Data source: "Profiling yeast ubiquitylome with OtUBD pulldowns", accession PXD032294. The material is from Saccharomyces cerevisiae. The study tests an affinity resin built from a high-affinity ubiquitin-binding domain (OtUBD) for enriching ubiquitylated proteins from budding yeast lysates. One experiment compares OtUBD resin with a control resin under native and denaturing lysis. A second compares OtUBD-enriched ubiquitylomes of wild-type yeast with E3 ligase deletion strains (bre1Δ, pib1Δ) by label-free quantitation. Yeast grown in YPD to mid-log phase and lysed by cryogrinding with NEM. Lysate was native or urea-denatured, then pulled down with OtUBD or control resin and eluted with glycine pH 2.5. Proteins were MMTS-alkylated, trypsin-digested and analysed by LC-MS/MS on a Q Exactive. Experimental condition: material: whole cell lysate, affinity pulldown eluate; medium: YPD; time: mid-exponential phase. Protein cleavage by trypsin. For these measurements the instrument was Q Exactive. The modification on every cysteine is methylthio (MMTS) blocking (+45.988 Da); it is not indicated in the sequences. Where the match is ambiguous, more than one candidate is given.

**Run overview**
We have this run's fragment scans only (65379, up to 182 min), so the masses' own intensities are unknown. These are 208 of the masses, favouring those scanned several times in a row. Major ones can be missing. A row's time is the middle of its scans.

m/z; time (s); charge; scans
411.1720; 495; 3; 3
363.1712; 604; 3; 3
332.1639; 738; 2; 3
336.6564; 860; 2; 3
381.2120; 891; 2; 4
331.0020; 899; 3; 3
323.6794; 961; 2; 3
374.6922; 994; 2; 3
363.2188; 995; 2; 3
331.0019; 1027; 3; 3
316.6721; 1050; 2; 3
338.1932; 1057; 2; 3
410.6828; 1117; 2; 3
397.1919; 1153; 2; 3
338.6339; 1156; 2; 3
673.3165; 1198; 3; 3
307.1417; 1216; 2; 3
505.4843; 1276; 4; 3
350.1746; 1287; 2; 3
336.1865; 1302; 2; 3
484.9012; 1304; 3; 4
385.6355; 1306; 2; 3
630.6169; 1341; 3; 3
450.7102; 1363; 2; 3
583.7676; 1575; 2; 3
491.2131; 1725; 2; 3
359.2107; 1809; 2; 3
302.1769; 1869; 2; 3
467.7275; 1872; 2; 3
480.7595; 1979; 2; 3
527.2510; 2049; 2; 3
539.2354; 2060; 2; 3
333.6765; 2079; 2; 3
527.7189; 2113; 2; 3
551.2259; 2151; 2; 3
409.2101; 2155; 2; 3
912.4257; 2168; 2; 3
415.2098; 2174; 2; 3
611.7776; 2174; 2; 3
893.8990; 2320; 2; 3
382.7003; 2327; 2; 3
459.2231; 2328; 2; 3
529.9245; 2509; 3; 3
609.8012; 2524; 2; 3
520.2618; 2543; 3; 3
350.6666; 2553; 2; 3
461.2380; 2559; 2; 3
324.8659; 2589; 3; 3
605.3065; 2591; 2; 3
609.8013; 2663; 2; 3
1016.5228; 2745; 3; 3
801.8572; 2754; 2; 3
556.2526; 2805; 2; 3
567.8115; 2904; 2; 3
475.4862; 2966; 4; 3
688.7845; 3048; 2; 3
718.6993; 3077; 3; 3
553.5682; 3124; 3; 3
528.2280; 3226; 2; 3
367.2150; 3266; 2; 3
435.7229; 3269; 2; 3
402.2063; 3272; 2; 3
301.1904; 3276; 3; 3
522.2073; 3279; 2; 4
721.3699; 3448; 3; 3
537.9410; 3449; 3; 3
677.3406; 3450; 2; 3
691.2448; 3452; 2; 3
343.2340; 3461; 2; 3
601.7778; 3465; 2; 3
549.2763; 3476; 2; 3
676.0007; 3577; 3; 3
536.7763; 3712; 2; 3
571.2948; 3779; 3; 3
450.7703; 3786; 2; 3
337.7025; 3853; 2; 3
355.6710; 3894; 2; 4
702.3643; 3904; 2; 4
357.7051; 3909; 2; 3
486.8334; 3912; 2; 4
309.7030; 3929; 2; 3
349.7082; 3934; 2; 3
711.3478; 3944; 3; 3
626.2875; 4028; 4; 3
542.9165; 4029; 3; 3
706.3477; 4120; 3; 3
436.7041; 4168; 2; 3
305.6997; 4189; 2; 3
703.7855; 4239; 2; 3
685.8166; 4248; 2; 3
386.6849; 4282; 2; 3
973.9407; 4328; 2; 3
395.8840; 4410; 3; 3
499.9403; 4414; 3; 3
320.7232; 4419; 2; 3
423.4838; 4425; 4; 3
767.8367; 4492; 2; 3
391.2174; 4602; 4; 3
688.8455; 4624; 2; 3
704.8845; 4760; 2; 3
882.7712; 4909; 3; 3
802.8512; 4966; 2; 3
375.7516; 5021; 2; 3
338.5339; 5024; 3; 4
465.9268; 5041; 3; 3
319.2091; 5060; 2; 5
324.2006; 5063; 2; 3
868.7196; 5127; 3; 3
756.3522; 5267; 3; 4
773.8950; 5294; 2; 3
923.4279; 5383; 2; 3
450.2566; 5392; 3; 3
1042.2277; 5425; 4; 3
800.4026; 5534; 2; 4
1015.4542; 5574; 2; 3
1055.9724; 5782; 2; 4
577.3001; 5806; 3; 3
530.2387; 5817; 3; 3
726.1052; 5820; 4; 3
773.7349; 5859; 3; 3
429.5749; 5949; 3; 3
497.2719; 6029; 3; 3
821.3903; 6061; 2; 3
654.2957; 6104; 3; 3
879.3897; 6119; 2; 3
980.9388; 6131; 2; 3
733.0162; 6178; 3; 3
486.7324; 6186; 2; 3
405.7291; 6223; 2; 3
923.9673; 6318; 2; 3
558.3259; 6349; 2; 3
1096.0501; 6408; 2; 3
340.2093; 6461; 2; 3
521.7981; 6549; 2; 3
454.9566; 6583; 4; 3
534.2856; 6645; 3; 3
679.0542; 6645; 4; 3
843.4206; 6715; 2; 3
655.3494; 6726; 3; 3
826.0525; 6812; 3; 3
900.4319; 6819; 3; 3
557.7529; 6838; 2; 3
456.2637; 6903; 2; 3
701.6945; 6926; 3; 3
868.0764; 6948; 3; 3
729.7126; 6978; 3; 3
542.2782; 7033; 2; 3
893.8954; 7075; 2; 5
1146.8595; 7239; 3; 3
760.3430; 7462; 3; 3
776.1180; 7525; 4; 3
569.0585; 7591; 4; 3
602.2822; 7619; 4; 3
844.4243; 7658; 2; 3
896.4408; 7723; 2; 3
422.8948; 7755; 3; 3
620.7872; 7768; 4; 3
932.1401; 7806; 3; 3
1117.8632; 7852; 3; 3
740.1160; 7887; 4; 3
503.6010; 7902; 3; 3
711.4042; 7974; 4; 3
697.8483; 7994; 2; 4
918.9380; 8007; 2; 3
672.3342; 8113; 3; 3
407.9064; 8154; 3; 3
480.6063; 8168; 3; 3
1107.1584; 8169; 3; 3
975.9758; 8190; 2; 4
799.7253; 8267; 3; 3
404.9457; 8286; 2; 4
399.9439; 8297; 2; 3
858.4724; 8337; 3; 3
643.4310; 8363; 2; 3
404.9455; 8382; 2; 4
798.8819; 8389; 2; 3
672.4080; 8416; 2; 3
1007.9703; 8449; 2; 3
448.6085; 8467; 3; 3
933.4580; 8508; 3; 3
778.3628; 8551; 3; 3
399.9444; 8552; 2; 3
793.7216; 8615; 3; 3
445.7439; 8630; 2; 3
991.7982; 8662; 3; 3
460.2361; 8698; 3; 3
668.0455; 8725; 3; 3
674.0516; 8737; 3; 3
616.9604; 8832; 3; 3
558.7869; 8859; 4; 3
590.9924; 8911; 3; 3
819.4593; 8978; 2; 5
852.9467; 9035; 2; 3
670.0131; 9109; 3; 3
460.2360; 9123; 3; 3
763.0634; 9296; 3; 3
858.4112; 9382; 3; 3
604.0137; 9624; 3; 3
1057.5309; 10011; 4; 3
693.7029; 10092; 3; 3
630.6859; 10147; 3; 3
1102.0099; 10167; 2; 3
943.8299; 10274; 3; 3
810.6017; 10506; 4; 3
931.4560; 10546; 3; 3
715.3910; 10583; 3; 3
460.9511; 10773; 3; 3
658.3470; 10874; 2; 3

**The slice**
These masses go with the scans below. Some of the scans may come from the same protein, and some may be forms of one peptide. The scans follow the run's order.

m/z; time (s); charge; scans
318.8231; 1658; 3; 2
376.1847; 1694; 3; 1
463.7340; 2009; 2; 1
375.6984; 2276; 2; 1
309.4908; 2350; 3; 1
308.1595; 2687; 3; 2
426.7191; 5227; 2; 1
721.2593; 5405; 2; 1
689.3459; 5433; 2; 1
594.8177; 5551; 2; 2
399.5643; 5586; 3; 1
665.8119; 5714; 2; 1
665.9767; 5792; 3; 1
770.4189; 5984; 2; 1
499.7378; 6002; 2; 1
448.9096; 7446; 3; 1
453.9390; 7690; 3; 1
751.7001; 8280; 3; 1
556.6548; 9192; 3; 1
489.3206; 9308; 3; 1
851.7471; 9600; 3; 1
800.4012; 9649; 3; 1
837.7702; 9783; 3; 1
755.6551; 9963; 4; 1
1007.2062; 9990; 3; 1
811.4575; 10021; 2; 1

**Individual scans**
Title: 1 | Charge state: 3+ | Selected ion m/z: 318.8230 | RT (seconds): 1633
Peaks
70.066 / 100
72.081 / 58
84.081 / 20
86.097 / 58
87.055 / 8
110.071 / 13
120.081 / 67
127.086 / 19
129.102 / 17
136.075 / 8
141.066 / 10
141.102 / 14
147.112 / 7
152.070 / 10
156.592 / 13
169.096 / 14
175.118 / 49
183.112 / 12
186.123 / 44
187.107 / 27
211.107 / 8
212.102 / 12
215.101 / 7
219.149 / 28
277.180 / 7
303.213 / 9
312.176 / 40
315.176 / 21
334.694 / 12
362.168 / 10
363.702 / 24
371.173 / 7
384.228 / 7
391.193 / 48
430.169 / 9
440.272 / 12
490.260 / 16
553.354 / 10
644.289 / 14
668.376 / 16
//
Peak identities:
| m/z | ion |
|---|---|
| 175.118 | y1 |
| 312.176 | y2 |
| 156.592 | y2^2 |
| 644.289 | y4 |
| 371.173 | y5^2 |
| 87.055 | a1 |
| 186.123 | a2 |
| 430.169 | int PNW(diox) |
| 70.066 | imm. P |
| 72.081 | imm. V |
| 110.071 | imm. H |
Call: NVPNW(diox)HR [90%]
Protein: GTP-binding nuclear protein GSP1/CNR1 (GSP1, P32835) (or a close relative)

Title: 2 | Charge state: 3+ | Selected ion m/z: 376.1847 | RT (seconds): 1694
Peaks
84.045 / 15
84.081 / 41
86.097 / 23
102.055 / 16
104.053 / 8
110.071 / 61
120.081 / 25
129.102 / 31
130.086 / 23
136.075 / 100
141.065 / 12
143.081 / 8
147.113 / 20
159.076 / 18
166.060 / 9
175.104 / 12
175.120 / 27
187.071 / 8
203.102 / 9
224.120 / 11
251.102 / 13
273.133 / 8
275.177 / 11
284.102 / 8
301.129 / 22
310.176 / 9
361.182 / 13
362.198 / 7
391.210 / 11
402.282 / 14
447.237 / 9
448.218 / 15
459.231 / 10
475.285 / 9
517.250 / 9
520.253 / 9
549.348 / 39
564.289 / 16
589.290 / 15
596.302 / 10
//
Peak identities:
| m/z | ion |
|---|---|
| 147.113 | y1 |
| 310.176 | y2 |
| 447.237 | y3 |
| 224.120 | y3^2 |
| 301.129 | b2 |
| 129.102 | y1-H2O |
| 130.086 | y1-NH3 |
| 273.133 | a2 |
| 517.250 | int HLEH |
| 84.045 | imm. E-H2O |
| 84.081 | imm. K-NH3 |
| 86.097 | imm. L/I |
| 102.055 | imm. E |
| 110.071 | imm. H |
| 136.075 | imm. Y |
Call: YHLEHHYK [99%]
Protein: Ceramide very long chain fatty acid hydroxylase SCS7 (SCS7, Q03529)

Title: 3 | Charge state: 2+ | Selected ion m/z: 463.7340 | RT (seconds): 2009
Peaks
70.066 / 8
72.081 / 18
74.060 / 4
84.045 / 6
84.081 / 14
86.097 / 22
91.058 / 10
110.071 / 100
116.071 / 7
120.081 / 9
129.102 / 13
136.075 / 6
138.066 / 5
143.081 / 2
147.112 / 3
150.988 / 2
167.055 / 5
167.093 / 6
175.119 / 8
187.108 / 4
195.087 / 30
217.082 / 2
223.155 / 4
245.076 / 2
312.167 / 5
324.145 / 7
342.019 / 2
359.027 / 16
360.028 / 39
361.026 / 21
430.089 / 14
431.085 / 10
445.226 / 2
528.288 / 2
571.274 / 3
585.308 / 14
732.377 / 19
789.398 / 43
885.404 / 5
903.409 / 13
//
Peak identities:
| m/z | ion |
|---|---|
| 175.119 | y1 |
| 528.288 | y5 |
| 585.308 | y6 |
| 732.377 | y7 |
| 789.398 | y8 |
| 195.087 | b2 |
| 312.167 | y3-NH3 |
| 324.145 | b3-H2O |
| 167.093 | a2 |
| 70.066 | imm. P |
| 84.045 | imm. Q-NH3 |
| 110.071 | imm. H |
| 120.081 | imm. F |
Call: HGFGAQGPR [99%]
Protein: Mannan polymerase II complex ANP1 subunit (ANP1, P32629)

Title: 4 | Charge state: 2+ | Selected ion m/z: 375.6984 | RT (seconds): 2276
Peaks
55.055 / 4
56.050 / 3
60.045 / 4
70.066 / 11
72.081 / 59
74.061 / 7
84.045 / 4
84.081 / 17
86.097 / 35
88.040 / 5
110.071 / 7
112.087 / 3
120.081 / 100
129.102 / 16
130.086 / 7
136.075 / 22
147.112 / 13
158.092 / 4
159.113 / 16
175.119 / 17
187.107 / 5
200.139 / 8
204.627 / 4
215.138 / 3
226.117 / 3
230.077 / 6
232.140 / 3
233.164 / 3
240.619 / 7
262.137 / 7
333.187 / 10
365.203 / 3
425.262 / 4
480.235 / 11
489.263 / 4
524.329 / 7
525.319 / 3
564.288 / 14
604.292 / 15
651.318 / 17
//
Peak identities:
| m/z | ion |
|---|---|
| 175.119 | y1 |
| 564.288 | y5 |
| 651.318 | y6 |
| 187.107 | b2 |
| 158.092 | y1-NH3 |
| 226.117 | b3-H2O |
| 159.113 | a2 |
| 60.045 | imm. S |
| 72.081 | imm. V |
| 112.087 | imm. R-NH3 |
| 120.081 | imm. F |
Call: VSGFNAR [85%]
Protein: UTP--glucose-1-phosphate uridylyltransferase (UGP1, P32861)

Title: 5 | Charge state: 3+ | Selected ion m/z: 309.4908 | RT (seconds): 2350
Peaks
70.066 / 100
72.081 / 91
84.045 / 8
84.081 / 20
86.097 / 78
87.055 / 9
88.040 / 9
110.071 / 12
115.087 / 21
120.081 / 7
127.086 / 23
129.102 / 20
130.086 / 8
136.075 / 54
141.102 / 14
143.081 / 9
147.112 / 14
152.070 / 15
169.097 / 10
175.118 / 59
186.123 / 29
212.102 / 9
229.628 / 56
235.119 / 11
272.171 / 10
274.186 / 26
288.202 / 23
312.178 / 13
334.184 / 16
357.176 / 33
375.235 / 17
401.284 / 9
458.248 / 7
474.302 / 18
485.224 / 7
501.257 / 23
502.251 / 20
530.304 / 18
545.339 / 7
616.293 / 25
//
Compared with scan 1, this peptide measures about 28.00 Da lighter. The peaks in common include scan 1's y1 and y2. Moved by the same mass, divided by the ion's charge: that scan's y4 to 616.293, y5^2 to 357.176.
Peak identities:
| m/z | ion |
|---|---|
| 175.118 | y1 |
| 312.178 | y2 |
| 502.251 | y3 |
| 616.293 | y4 |
| 357.176 | y5^2 |
| 485.224 | y3-NH3 |
| 87.055 | a1 |
| 186.123 | a2 |
| 212.102 | int PN |
| 70.066 | imm. P |
| 72.081 | imm. V |
| 110.071 | imm. H |
Call: NVPNW(kyn)HR [90%]
Protein: GTP-binding nuclear protein GSP1/CNR1 (GSP1, P32835) (or a close relative)

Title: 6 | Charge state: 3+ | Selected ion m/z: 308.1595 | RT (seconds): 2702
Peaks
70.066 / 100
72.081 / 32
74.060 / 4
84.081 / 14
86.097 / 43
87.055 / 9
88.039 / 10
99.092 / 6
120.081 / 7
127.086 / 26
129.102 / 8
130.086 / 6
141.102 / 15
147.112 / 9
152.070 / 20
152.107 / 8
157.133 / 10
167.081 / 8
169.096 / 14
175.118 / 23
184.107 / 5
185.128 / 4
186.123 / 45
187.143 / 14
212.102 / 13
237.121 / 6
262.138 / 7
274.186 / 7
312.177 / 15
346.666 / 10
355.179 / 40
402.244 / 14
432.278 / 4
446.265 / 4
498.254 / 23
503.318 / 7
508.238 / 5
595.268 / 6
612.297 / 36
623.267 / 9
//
Relative to scan 5, this peptide measures about 3.99 Da lighter. Shared peaks include scan 5's y1 and y2. Shifted by that mass, divided by the ion's charge: that scan's y3 to 498.254, y4 to 612.297, y5^2 to 355.179.
Peak identities:
| m/z | ion |
|---|---|
| 175.118 | y1 |
| 312.177 | y2 |
| 498.254 | y3 |
| 612.297 | y4 |
| 355.179 | y5^2 |
| 237.121 | y5^3 |
| 595.268 | y4-NH3 |
| 346.666 | y5-NH3^2 |
| 87.055 | a1 |
| 186.123 | a2 |
| 184.107 | int PN-CO |
| 212.102 | int PN |
| 70.066 | imm. P |
| 72.081 | imm. V |
Call: NVPNWHR [99%]
Protein: GTP-binding nuclear protein GSP1/CNR1 (GSP1, P32835) (or a close relative)

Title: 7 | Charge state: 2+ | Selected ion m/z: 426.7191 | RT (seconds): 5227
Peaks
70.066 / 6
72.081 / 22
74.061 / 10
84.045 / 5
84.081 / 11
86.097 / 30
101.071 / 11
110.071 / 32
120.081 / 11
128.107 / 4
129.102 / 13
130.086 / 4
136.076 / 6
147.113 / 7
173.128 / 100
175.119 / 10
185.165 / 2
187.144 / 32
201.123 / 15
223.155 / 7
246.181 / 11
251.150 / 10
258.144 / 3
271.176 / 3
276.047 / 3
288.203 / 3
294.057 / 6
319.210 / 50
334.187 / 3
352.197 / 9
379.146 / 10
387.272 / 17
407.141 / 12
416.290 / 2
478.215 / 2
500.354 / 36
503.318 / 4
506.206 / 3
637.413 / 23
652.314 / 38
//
Peak identities:
| m/z | ion |
|---|---|
| 147.113 | y1 |
| 246.181 | y2 |
| 416.290 | y4 |
| 503.318 | y5 |
| 652.314 | y6 |
| 201.123 | b2 |
| 129.102 | y1-H2O |
| 130.086 | y1-NH3 |
| 74.061 | a1 |
| 173.128 | a2 |
| 258.144 | int SGL |
| 276.047 | int CSG-H2O |
| 294.057 | int CSG |
| 407.141 | int CSGL |
| 72.081 | imm. V |
| 84.081 | imm. K-NH3 |
| 86.097 | imm. L/I |
Call: TVCSGLVK [99%]
Protein: tRNA-aminoacylation cofactor ARC1 (ARC1, P46672)

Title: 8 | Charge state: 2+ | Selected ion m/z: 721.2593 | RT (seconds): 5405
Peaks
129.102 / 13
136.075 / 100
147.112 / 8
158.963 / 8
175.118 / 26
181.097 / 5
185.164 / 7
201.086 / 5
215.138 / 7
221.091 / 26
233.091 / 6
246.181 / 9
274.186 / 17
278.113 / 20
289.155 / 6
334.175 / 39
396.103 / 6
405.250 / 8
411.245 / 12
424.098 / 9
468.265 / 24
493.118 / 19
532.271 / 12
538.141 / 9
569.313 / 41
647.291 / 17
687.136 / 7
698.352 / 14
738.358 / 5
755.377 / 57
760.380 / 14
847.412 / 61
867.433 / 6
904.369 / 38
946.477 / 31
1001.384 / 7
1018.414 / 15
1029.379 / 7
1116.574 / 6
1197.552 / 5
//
Peak identities:
| m/z | ion |
|---|---|
| 175.118 | y1 |
| 274.186 | y2 |
| 411.245 | y3 |
| 468.265 | y4 |
| 569.313 | y5 |
| 698.352 | y6 |
| 755.377 | y7 |
| 904.369 | y8 |
| 1018.414 | y9 |
| 424.098 | b3 |
| 538.141 | b4 |
| 687.136 | b5 |
| 1001.384 | y9-NH3 |
| 396.103 | a3 |
| 278.113 | int YN |
| 136.075 | imm. Y |
Call: (pyro)-QCYNCGETGHVR [99%]
Protein: Zinc finger protein GIS2 (GIS2, P53849)

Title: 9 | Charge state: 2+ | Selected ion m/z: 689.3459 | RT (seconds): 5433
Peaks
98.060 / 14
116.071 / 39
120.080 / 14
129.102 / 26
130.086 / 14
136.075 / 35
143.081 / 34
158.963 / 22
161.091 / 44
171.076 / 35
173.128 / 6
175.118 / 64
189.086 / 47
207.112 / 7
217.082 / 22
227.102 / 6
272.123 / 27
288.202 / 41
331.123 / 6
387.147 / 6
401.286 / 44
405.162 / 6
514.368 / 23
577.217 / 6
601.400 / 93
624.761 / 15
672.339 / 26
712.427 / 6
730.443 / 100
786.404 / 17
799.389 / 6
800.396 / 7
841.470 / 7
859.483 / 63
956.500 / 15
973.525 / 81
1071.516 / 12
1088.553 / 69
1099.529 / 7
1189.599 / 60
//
Peak identities:
| m/z | ion |
|---|---|
| 175.118 | y1 |
| 288.202 | y2 |
| 401.286 | y3 |
| 514.368 | y4 |
| 601.400 | y5 |
| 730.443 | y6 |
| 859.483 | y7 |
| 973.525 | y8 |
| 1088.553 | y9 |
| 1189.599 | y10 |
| 189.086 | b2 |
| 405.162 | b4 |
| 712.427 | y6-H2O |
| 841.470 | y7-H2O |
| 956.500 | y8-NH3 |
| 171.076 | b2-H2O |
| 272.123 | b3-H2O |
| 387.147 | b4-H2O |
| 161.091 | a2 |
| 217.082 | int TD |
| 331.123 | int TDN |
Call: STTDNEESLLLR [99%]
Protein: Vacuole transporter chaperone complex subunit 5 (VTC5, P38966)

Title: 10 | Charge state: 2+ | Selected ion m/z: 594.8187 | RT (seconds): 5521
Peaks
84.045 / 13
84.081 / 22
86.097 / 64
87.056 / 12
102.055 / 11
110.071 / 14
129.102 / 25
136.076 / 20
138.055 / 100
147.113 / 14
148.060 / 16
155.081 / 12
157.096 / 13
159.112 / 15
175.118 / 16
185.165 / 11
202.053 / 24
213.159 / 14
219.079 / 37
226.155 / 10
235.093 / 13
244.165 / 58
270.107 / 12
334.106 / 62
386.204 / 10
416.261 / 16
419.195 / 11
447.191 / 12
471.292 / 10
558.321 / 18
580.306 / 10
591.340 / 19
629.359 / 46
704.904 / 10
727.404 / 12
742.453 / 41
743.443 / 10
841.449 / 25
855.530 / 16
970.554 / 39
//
Peak identities:
| m/z | ion |
|---|---|
| 147.113 | y1 |
| 244.165 | y2 |
| 471.292 | y4 |
| 558.321 | y5 |
| 629.359 | y6 |
| 855.530 | y8 |
| 970.554 | y9 |
| 219.079 | b2 |
| 334.106 | b3 |
| 447.191 | b4 |
| 129.102 | y1-H2O |
| 226.155 | y2-H2O |
| 155.081 | b2-CH4SO |
| 270.107 | b3-CH4SO |
| 419.195 | a4 |
| 386.204 | int LASN |
| 84.081 | imm. K-NH3 |
| 86.097 | imm. L/I |
| 87.056 | imm. N |
Call: AM(ox)DLLASNLPK [99%]
Protein: Uncharacterized protein RSN1 (RSN1, Q03516)

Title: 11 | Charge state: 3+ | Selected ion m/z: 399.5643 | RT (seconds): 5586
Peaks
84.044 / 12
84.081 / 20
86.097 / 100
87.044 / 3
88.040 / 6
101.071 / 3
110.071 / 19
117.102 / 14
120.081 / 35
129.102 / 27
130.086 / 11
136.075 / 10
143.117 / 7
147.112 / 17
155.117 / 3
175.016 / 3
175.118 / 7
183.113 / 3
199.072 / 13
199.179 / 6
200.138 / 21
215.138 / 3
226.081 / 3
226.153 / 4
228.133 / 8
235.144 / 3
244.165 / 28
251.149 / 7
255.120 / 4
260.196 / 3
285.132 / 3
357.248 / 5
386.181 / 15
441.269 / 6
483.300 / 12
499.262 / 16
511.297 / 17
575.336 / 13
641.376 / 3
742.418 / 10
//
Peak identities:
| m/z | ion |
|---|---|
| 147.112 | y1 |
| 244.165 | y2 |
| 357.248 | y3 |
| 641.376 | y5 |
| 742.418 | y6 |
| 228.133 | b2 |
| 129.102 | y1-H2O |
| 130.086 | y1-NH3 |
| 226.153 | y2-H2O |
| 200.138 | a2 |
| 215.138 | int IT |
| 251.149 | int HI |
| 285.132 | int FH |
| 386.181 | int TFH |
| 499.262 | int ITFH |
| 84.044 | imm. Q-NH3 |
| 84.081 | imm. K-NH3 |
| 86.097 | imm. L/I |
| 101.071 | imm. Q |
| 110.071 | imm. H |
| 120.081 | imm. F |
Call: VQNITFHIPK [99%]
Protein: DNA polymerase epsilon catalytic subunit A (POL2, P21951)

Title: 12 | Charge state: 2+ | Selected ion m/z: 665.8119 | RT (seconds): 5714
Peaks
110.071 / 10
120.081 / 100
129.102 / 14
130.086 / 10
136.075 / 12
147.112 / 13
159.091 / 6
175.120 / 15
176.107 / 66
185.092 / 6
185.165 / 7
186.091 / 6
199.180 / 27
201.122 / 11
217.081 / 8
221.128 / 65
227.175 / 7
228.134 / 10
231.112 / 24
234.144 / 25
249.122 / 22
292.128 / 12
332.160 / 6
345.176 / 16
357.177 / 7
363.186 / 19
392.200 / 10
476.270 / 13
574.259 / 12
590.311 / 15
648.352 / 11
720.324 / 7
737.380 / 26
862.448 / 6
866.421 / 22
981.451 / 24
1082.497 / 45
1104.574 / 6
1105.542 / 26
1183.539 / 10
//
Peak identities:
| m/z | ion |
|---|---|
| 147.112 | y1 |
| 234.144 | y2 |
| 363.186 | y3 |
| 476.270 | y4 |
| 590.311 | y5 |
| 737.380 | y6 |
| 866.421 | y7 |
| 981.451 | y8 |
| 1082.497 | y9 |
| 1183.539 | y10 |
| 249.122 | b2 |
| 129.102 | y1-H2O |
| 130.086 | y1-NH3 |
| 345.176 | y3-H2O |
| 231.112 | b2-H2O |
| 332.160 | b3-H2O |
| 221.128 | a2 |
| 217.081 | int TD |
| 228.134 | int NI |
| 357.177 | int NIE |
| 120.081 | imm. F |
Call: FTTDEFNIESK [99%]
Protein: GTP-binding protein YPT32/YPT11 (YPT32, P51996)

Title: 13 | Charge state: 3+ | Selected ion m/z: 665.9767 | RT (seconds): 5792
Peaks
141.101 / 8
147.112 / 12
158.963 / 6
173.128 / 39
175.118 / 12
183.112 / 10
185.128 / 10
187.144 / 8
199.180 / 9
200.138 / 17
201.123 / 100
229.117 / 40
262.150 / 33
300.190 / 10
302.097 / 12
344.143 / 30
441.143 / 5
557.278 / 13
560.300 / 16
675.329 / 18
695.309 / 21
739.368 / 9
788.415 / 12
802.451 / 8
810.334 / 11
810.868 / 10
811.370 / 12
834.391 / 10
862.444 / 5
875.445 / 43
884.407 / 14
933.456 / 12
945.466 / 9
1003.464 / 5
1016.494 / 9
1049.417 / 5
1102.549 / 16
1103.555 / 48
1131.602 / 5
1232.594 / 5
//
Peak identities:
| m/z | ion |
|---|---|
| 175.118 | y1 |
| 262.150 | y2 |
| 695.309 | y6 |
| 810.334 | y7 |
| 810.868 | y14^2 |
| 884.407 | y15^2 |
| 229.117 | b2 |
| 201.123 | a2 |
| 811.370 | y14^2 iso1 |
Call: DLFSQQVRPDN(deam)GNFDSR [90%]
Protein: Vacuolar protein sorting-associated protein 64 (VPS64, Q03944)

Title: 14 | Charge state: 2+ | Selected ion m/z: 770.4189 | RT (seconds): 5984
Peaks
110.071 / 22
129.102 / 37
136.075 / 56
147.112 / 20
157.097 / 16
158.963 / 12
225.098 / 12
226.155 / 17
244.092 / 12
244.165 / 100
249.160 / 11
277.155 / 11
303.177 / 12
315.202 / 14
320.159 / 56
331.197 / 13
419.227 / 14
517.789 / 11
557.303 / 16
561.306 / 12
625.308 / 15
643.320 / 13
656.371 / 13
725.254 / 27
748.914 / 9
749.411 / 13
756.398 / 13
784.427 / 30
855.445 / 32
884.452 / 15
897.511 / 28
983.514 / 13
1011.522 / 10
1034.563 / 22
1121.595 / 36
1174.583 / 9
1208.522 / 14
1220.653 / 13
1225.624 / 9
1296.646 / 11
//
Peak identities: no assignments
Call: unidentified

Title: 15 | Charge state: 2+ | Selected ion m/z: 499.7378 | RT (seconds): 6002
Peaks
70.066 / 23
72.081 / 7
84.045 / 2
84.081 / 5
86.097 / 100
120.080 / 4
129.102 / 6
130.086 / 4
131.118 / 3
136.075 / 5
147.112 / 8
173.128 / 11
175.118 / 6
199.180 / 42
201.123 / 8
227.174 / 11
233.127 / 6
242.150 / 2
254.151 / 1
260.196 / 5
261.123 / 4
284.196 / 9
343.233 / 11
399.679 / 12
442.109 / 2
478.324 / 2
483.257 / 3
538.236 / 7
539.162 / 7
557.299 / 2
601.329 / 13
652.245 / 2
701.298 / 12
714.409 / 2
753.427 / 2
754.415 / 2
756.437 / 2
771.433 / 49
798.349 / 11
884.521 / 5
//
Peak identities:
| m/z | ion |
|---|---|
| 147.112 | y1 |
| 260.196 | y2 |
| 538.236 | y4 |
| 701.298 | y5 |
| 798.349 | y6 |
| 399.679 | y6^2 |
| 201.123 | b2 |
| 129.102 | y1-H2O |
| 130.086 | y1-NH3 |
| 173.128 | a2 |
| 233.127 | int PY-CO |
| 261.123 | int PY |
| 442.109 | int YCE |
| 539.162 | int PYCE |
| 652.245 | int PYCEL |
| 70.066 | imm. P |
| 84.045 | imm. E-H2O |
| 84.081 | imm. K-NH3 |
| 86.097 | imm. L/I |
| 136.075 | imm. Y |
Call: LSPYCELK [99%]
Protein: Phosphatidylethanolamine N-methyltransferase (CHO2, P05374)

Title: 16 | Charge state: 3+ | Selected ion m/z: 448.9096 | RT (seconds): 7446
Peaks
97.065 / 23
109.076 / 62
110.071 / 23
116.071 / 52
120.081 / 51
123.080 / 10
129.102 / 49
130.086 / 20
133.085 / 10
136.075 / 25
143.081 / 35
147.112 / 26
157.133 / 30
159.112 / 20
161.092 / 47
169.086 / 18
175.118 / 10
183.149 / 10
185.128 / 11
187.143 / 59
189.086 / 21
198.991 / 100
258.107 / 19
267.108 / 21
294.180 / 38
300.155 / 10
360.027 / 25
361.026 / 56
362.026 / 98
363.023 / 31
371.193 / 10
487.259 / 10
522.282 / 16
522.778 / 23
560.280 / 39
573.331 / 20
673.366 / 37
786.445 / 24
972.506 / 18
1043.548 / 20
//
Peak identities:
| m/z | ion |
|---|---|
| 147.112 | y1 |
| 294.180 | y2 |
| 560.280 | y4 |
| 673.366 | y5 |
| 786.445 | y6 |
| 972.506 | y8 |
| 1043.548 | y9 |
| 522.282 | y9^2 |
| 189.086 | b2 |
| 129.102 | y1-H2O |
| 130.086 | y1-NH3 |
| 161.092 | a2 |
| 258.107 | int AGE |
| 300.155 | int GEL |
| 371.193 | int IAGE |
| 110.071 | imm. H |
| 120.081 | imm. F |
Call: STIAGELIHEFK [99%]
Protein: Probable gluconokinase (YDR248C, Q03786)

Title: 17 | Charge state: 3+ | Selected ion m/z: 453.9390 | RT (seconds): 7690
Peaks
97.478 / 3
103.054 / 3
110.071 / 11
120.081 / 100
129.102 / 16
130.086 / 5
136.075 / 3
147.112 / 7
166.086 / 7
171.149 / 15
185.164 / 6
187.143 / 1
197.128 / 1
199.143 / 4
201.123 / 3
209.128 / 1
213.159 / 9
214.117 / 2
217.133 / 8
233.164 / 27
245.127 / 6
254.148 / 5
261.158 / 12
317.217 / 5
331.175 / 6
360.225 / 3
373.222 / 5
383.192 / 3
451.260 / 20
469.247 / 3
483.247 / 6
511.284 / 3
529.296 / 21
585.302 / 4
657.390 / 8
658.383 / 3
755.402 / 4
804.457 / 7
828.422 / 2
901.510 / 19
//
Peak identities:
| m/z | ion |
|---|---|
| 147.112 | y1 |
| 317.217 | y3 |
| 529.296 | y5 |
| 657.390 | y6 |
| 804.457 | y7 |
| 901.510 | y8 |
| 451.260 | y8^2 |
| 261.158 | b2 |
| 360.225 | b3 |
| 129.102 | y1-H2O |
| 130.086 | y1-NH3 |
| 511.284 | y5-H2O |
| 233.164 | a2 |
| 171.149 | int VV-CO |
| 185.164 | int LV-CO |
| 197.128 | int VP |
| 199.143 | int VV |
| 213.159 | int LV |
| 217.133 | int PF-CO |
| 245.127 | int PF |
| 373.222 | int PFK |
| 383.192 | int PDGL |
| 585.302 | int PFKPD |
| 120.081 | imm. F |
Call: FLVVPFKPDGLK [99%]
Protein: Vacuolar protein sorting-associated protein 64 (VPS64, Q03944)

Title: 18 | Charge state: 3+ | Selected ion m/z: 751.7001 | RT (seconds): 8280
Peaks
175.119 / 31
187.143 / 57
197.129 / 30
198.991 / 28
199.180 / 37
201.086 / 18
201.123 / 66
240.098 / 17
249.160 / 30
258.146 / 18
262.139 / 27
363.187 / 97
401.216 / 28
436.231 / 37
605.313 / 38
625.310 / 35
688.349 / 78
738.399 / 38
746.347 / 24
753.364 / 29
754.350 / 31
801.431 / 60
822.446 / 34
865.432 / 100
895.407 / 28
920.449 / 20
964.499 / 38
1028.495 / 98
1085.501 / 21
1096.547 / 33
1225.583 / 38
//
Peak identities:
| m/z | ion |
|---|---|
| 262.139 | y2 |
| 363.187 | y3 |
| 605.313 | y5 |
| 865.432 | y7 |
| 1028.495 | y8 |
| 625.310 | b5 |
| 738.399 | b6 |
| 1096.547 | b10 |
| 1225.583 | b11 |
| 688.349 | y6-CH4SO |
| 801.431 | y7-CH4SO |
| 964.499 | y8-CH4SO |
| 199.180 | a2 |
| 201.086 | int AE |
Call: ILNHM(ox)IETGAEYIM(ox)ELTDK [90%]
Protein: UTP--glucose-1-phosphate uridylyltransferase (UGP1, P32861)

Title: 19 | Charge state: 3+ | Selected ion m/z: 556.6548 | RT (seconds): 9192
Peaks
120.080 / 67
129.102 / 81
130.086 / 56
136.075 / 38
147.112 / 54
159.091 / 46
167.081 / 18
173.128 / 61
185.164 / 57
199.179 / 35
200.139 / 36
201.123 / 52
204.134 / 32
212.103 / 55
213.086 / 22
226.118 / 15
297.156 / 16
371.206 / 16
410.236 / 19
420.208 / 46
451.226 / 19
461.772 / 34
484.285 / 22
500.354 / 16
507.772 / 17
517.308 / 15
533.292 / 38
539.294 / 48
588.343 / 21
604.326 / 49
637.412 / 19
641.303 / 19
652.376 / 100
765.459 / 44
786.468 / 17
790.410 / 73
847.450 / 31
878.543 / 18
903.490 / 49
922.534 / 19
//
Peak identities:
| m/z | ion |
|---|---|
| 147.112 | y1 |
| 204.134 | y2 |
| 420.208 | y4 |
| 533.292 | y5 |
| 604.326 | y6 |
| 790.410 | y7 |
| 903.490 | y8 |
| 539.294 | b6 |
| 652.376 | b7 |
| 765.459 | b8 |
| 878.543 | b9 |
| 129.102 | y1-H2O |
| 130.086 | y1-NH3 |
| 226.118 | b3-NH3 |
| 173.128 | int LS-CO |
| 201.123 | int LS |
| 297.156 | int PAQ |
| 371.206 | int IWA |
| 410.236 | int PAQL |
| 159.091 | imm. W |
Call: GGKPAQLIIWALSEGK [99%]
Protein: Eukaryotic translation initiation factor 2A (YGR054W, P53235)

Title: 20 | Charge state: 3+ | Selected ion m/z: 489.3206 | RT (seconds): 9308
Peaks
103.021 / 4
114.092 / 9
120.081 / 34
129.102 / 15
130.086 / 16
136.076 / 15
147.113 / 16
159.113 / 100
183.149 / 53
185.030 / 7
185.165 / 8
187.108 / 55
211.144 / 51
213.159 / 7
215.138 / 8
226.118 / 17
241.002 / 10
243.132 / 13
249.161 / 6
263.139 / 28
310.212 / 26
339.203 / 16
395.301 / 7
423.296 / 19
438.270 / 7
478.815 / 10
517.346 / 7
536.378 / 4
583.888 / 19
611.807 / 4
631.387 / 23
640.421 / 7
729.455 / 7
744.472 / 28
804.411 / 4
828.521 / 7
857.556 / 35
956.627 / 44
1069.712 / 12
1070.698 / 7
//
Peak identities:
| m/z | ion |
|---|---|
| 147.113 | y1 |
| 517.346 | y4 |
| 631.387 | y5 |
| 744.472 | y6 |
| 857.556 | y7 |
| 956.627 | y8 |
| 478.815 | y8^2 |
| 1069.712 | y9 |
| 583.888 | y10^2 |
| 640.421 | y11^2 |
| 187.108 | b2 |
| 129.102 | y1-H2O |
| 130.086 | y1-NH3 |
| 159.113 | a2 |
| 183.149 | int LP-CO |
| 185.165 | int VL-CO |
| 211.144 | int LP |
| 213.159 | int VL |
| 215.138 | int TL |
| 310.212 | int VLP |
| 423.296 | int VLPI |
| 536.378 | int PIVLL |
Call: SVLPIVLLNTLRK [99%]
Protein: Ubiquitin carboxyl-terminal hydrolase 6 (UBP6, P43593)

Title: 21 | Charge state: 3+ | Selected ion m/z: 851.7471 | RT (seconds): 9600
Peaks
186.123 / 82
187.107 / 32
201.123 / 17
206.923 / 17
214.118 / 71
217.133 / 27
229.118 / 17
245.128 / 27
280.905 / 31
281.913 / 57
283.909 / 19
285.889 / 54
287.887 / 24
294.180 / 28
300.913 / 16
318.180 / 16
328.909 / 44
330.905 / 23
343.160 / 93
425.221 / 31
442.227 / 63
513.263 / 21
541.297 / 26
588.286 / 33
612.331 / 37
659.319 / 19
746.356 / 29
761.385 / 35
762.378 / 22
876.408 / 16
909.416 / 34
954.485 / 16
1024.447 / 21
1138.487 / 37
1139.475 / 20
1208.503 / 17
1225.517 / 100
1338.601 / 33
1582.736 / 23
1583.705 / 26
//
Peak identities: no assignments
Call: not identified

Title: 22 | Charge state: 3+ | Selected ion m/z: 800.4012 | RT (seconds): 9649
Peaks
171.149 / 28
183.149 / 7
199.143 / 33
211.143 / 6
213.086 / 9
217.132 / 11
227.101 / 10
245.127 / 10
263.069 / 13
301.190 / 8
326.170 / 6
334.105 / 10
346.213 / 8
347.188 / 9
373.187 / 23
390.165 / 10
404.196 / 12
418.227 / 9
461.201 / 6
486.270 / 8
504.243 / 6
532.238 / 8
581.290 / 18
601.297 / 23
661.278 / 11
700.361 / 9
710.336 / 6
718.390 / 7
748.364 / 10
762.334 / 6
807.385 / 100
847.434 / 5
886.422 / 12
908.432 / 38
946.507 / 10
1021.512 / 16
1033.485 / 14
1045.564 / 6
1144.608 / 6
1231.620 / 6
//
Peak identities:
| m/z | ion |
|---|---|
| 347.188 | y3 |
| 418.227 | y4 |
| 581.290 | y5 |
| 710.336 | y6 |
| 807.385 | y7 |
| 404.196 | y7^2 |
| 908.432 | y8 |
| 1021.512 | y9 |
| 199.143 | b2 |
| 346.213 | b3 |
| 718.390 | b6 |
| 946.507 | b8 |
| 1045.564 | b9 |
| 1231.620 | b11 |
| 171.149 | a2 |
| 217.132 | int FP-CO |
| 227.101 | int PE |
| 245.127 | int FP |
| 263.069 | int DM(ox) |
| 334.105 | int ADM(ox) |
| 373.187 | int PFQ |
| 390.165 | int PEY |
| 461.201 | int PEYA |
| 486.270 | int PFQL |
| 504.243 | int FQLD |
| 532.238 | int PEYAA |
| 601.297 | int PFQLD |
| 661.278 | int PEYAAE |
| 700.361 | int PFQLDV |
Call: VVFPFQLDVADM(ox)LTPEYAAEK [99%]
Protein: Ubiquitin carboxyl-terminal hydrolase 6 (UBP6, P43593)

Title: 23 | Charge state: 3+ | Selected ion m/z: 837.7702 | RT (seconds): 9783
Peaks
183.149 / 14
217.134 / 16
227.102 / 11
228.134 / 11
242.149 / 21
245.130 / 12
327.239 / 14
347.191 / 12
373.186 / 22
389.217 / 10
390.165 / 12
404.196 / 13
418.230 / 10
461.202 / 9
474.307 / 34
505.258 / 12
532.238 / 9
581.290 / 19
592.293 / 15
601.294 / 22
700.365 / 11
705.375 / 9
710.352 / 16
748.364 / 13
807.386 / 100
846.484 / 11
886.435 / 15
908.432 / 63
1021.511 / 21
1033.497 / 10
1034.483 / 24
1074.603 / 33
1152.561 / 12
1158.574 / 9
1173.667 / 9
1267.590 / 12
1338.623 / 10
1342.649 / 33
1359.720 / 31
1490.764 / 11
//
Relative to scan 22, the neutral mass is about 112.11 Da heavier. The peaks in common include scan 22's y3, y4, y5, y7, y7^2, y8 and y9.
Peak identities:
| m/z | ion |
|---|---|
| 347.191 | y3 |
| 418.230 | y4 |
| 581.290 | y5 |
| 807.386 | y7 |
| 404.196 | y7^2 |
| 908.432 | y8 |
| 1021.511 | y9 |
| 1152.561 | y10 |
| 1267.590 | y11 |
| 1338.623 | y12 |
| 327.239 | b3 |
| 474.307 | b4 |
| 846.484 | b7 |
| 1074.603 | b9 |
| 1173.667 | b10 |
| 1359.720 | b12 |
| 1490.764 | b13 |
| 710.352 | y13-H2O^2 |
| 217.134 | int FP-CO |
| 227.102 | int PE |
| 242.149 | int QL |
| 245.130 | int FP |
| 373.186 | int PFQ |
| 389.217 | int FQL |
| 390.165 | int PEY |
| 461.202 | int DMLT |
| 532.238 | int PEYAA |
| 601.294 | int PFQLD |
| 700.365 | int PFQLDV |
Call: KVVFPFQLDVADMLTPEYAAEK [99%]
Protein: Ubiquitin carboxyl-terminal hydrolase 6 (UBP6, P43593)

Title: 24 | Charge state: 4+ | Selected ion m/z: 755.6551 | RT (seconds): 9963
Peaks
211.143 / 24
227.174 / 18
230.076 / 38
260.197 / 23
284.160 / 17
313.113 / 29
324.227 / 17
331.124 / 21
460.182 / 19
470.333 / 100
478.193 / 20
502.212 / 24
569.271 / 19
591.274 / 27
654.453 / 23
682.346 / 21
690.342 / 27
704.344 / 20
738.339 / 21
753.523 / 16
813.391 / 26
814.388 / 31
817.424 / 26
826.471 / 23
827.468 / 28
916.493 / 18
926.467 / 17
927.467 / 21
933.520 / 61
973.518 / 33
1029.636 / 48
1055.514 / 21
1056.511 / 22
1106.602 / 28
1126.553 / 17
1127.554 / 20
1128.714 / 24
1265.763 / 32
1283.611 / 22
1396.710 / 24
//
Peak identities:
| m/z | ion |
|---|---|
| 260.197 | y2 |
| 470.333 | y4 |
| 654.453 | y6 |
| 753.523 | y7 |
| 1029.636 | y9 |
| 1265.763 | y11 |
| 933.520 | y17^2 |
| 230.076 | b2 |
| 331.124 | b3 |
| 478.193 | b4 |
| 591.274 | b5 |
| 690.342 | b6 |
| 313.113 | b3-H2O |
| 460.182 | b4-H2O |
| 211.143 | int LP |
| 227.174 | int LI |
| 324.227 | int LPL |
| 502.212 | int PTSTD |
Call: DNTFIVSTLYPTSTDVHVFEVALPLIK [99%]
Protein: tRNA-aminoacylation cofactor ARC1 (ARC1, P46672)

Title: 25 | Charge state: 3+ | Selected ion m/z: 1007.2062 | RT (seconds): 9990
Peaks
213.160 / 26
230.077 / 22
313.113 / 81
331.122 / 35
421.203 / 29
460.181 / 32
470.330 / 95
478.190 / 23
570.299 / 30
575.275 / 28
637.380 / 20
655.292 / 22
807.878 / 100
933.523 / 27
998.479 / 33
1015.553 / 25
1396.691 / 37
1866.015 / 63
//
The same neutral mass as scan 24, at another charge and at about the same time. Recurring here: that scan's b2, b3, b4, y4 and y17^2.
Peak identities:
| m/z | ion |
|---|---|
| 470.330 | y4 |
| 1866.015 | y17 |
| 933.523 | y17^2 |
| 230.077 | b2 |
| 331.122 | b3 |
| 478.190 | b4 |
| 313.113 | b3-H2O |
| 460.181 | b4-H2O |
| 213.160 | int IV |
Call: DNTFIVSTLYPTSTDVHVFEVALPLIK [60%]
Protein: tRNA-aminoacylation cofactor ARC1 (ARC1, P46672), if the peptide is right

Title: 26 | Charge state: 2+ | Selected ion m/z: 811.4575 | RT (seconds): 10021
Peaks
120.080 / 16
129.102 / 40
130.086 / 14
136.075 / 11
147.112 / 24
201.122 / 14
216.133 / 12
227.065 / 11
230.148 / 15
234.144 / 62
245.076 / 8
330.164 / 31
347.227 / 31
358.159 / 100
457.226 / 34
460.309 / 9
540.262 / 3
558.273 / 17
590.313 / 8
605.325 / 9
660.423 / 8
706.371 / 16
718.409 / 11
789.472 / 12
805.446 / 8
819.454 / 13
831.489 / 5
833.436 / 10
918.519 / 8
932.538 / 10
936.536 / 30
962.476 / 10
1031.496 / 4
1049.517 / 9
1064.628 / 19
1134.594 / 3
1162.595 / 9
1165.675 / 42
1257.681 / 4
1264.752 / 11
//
Peak identities:
| m/z | ion |
|---|---|
| 147.112 | y1 |
| 234.144 | y2 |
| 347.227 | y3 |
| 460.309 | y4 |
| 660.423 | y6 |
| 789.472 | y7 |
| 936.536 | y8 |
| 1064.628 | y9 |
| 1165.675 | y10 |
| 1264.752 | y11 |
| 245.076 | b2 |
| 358.159 | b3 |
| 457.226 | b4 |
| 558.273 | b5 |
| 833.436 | b7 |
| 962.476 | b8 |
| 1049.517 | b9 |
| 1162.595 | b10 |
| 129.102 | y1-H2O |
| 130.086 | y1-NH3 |
| 216.133 | y2-H2O |
| 918.519 | y8-H2O |
| 227.065 | b2-H2O |
| 540.262 | b5-H2O |
| 1031.496 | b9-H2O |
| 330.164 | a3 |
| 805.446 | a7 |
| 1134.594 | a10 |
| 201.122 | int VT |
| 230.148 | int TK |
| 120.080 | imm. F |
Call: (ac)-SDLVTKFESLIISK [99%]
Protein: tRNA-aminoacylation cofactor ARC1 (ARC1, P46672)

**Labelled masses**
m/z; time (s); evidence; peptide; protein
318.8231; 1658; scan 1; NVPNW(diox)HR; GSP1 (or a close relative)
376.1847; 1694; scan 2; YHLEHHYK; SCS7
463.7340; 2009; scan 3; HGFGAQGPR; ANP1
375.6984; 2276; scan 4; VSGFNAR; UGP1
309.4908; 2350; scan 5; NVPNW(kyn)HR; GSP1 (or a close relative)
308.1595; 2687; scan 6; NVPNWHR; GSP1 (or a close relative)
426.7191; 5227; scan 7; TVCSGLVK; ARC1
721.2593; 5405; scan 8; (pyro)-QCYNCGETGHVR; GIS2
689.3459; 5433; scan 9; STTDNEESLLLR; VTC5
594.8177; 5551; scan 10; AM(ox)DLLASNLPK; RSN1
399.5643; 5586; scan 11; VQNITFHIPK; POL2
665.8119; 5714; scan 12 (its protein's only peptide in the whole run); FTTDEFNIESK; YPT32 (rests on one peptide)
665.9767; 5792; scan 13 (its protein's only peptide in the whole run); DLFSQQVRPDN(deam)GNFDSR; VPS64 (rests on one peptide)
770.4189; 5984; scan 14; no label; -
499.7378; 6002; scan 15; LSPYCELK; CHO2
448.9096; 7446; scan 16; STIAGELIHEFK; YDR248C
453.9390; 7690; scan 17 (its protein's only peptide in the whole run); FLVVPFKPDGLK; VPS64 (rests on one peptide)
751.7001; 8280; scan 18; ILNHM(ox)IETGAEYIM(ox)ELTDK; UGP1
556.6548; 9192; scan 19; GGKPAQLIIWALSEGK; YGR054W
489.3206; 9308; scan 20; SVLPIVLLNTLRK; UBP6
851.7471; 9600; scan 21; no label; -
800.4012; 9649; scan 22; VVFPFQLDVADM(ox)LTPEYAAEK; UBP6
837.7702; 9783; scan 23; KVVFPFQLDVADMLTPEYAAEK; UBP6
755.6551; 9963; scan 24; DNTFIVSTLYPTSTDVHVFEVALPLIK; ARC1
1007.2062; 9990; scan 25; DNTFIVSTLYPTSTDVHVFEVALPLIK (uncertain); ARC1, if the peptide is right
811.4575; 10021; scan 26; (ac)-SDLVTKFESLIISK; ARC1

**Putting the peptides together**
- Scans 4 and 18: 2 peptides of UTP--glucose-1-phosphate uridylyltransferase (UGP1, P32861). These scans cover residues 256-274 and 430-436 of its 499 residues.
- Scans 7, 24 and 26: 3 peptides of tRNA-aminoacylation cofactor ARC1 (ARC1, P46672). These scans cover residues 2-15, 53-79 and 243-250 of its 376 residues. Scan 25 may belong here too.
- Scans 13 and 17: 2 peptides of Vacuolar protein sorting-associated protein 64 (VPS64, Q03944). These scans cover residues 175-186 and 205-221 of its 604 residues.
- Scans 20, 22 and 23: 3 peptides of Ubiquitin carboxyl-terminal hydrolase 6 (UBP6, P43593). These scans cover residues 178-190 and 332-353 of its 499 residues.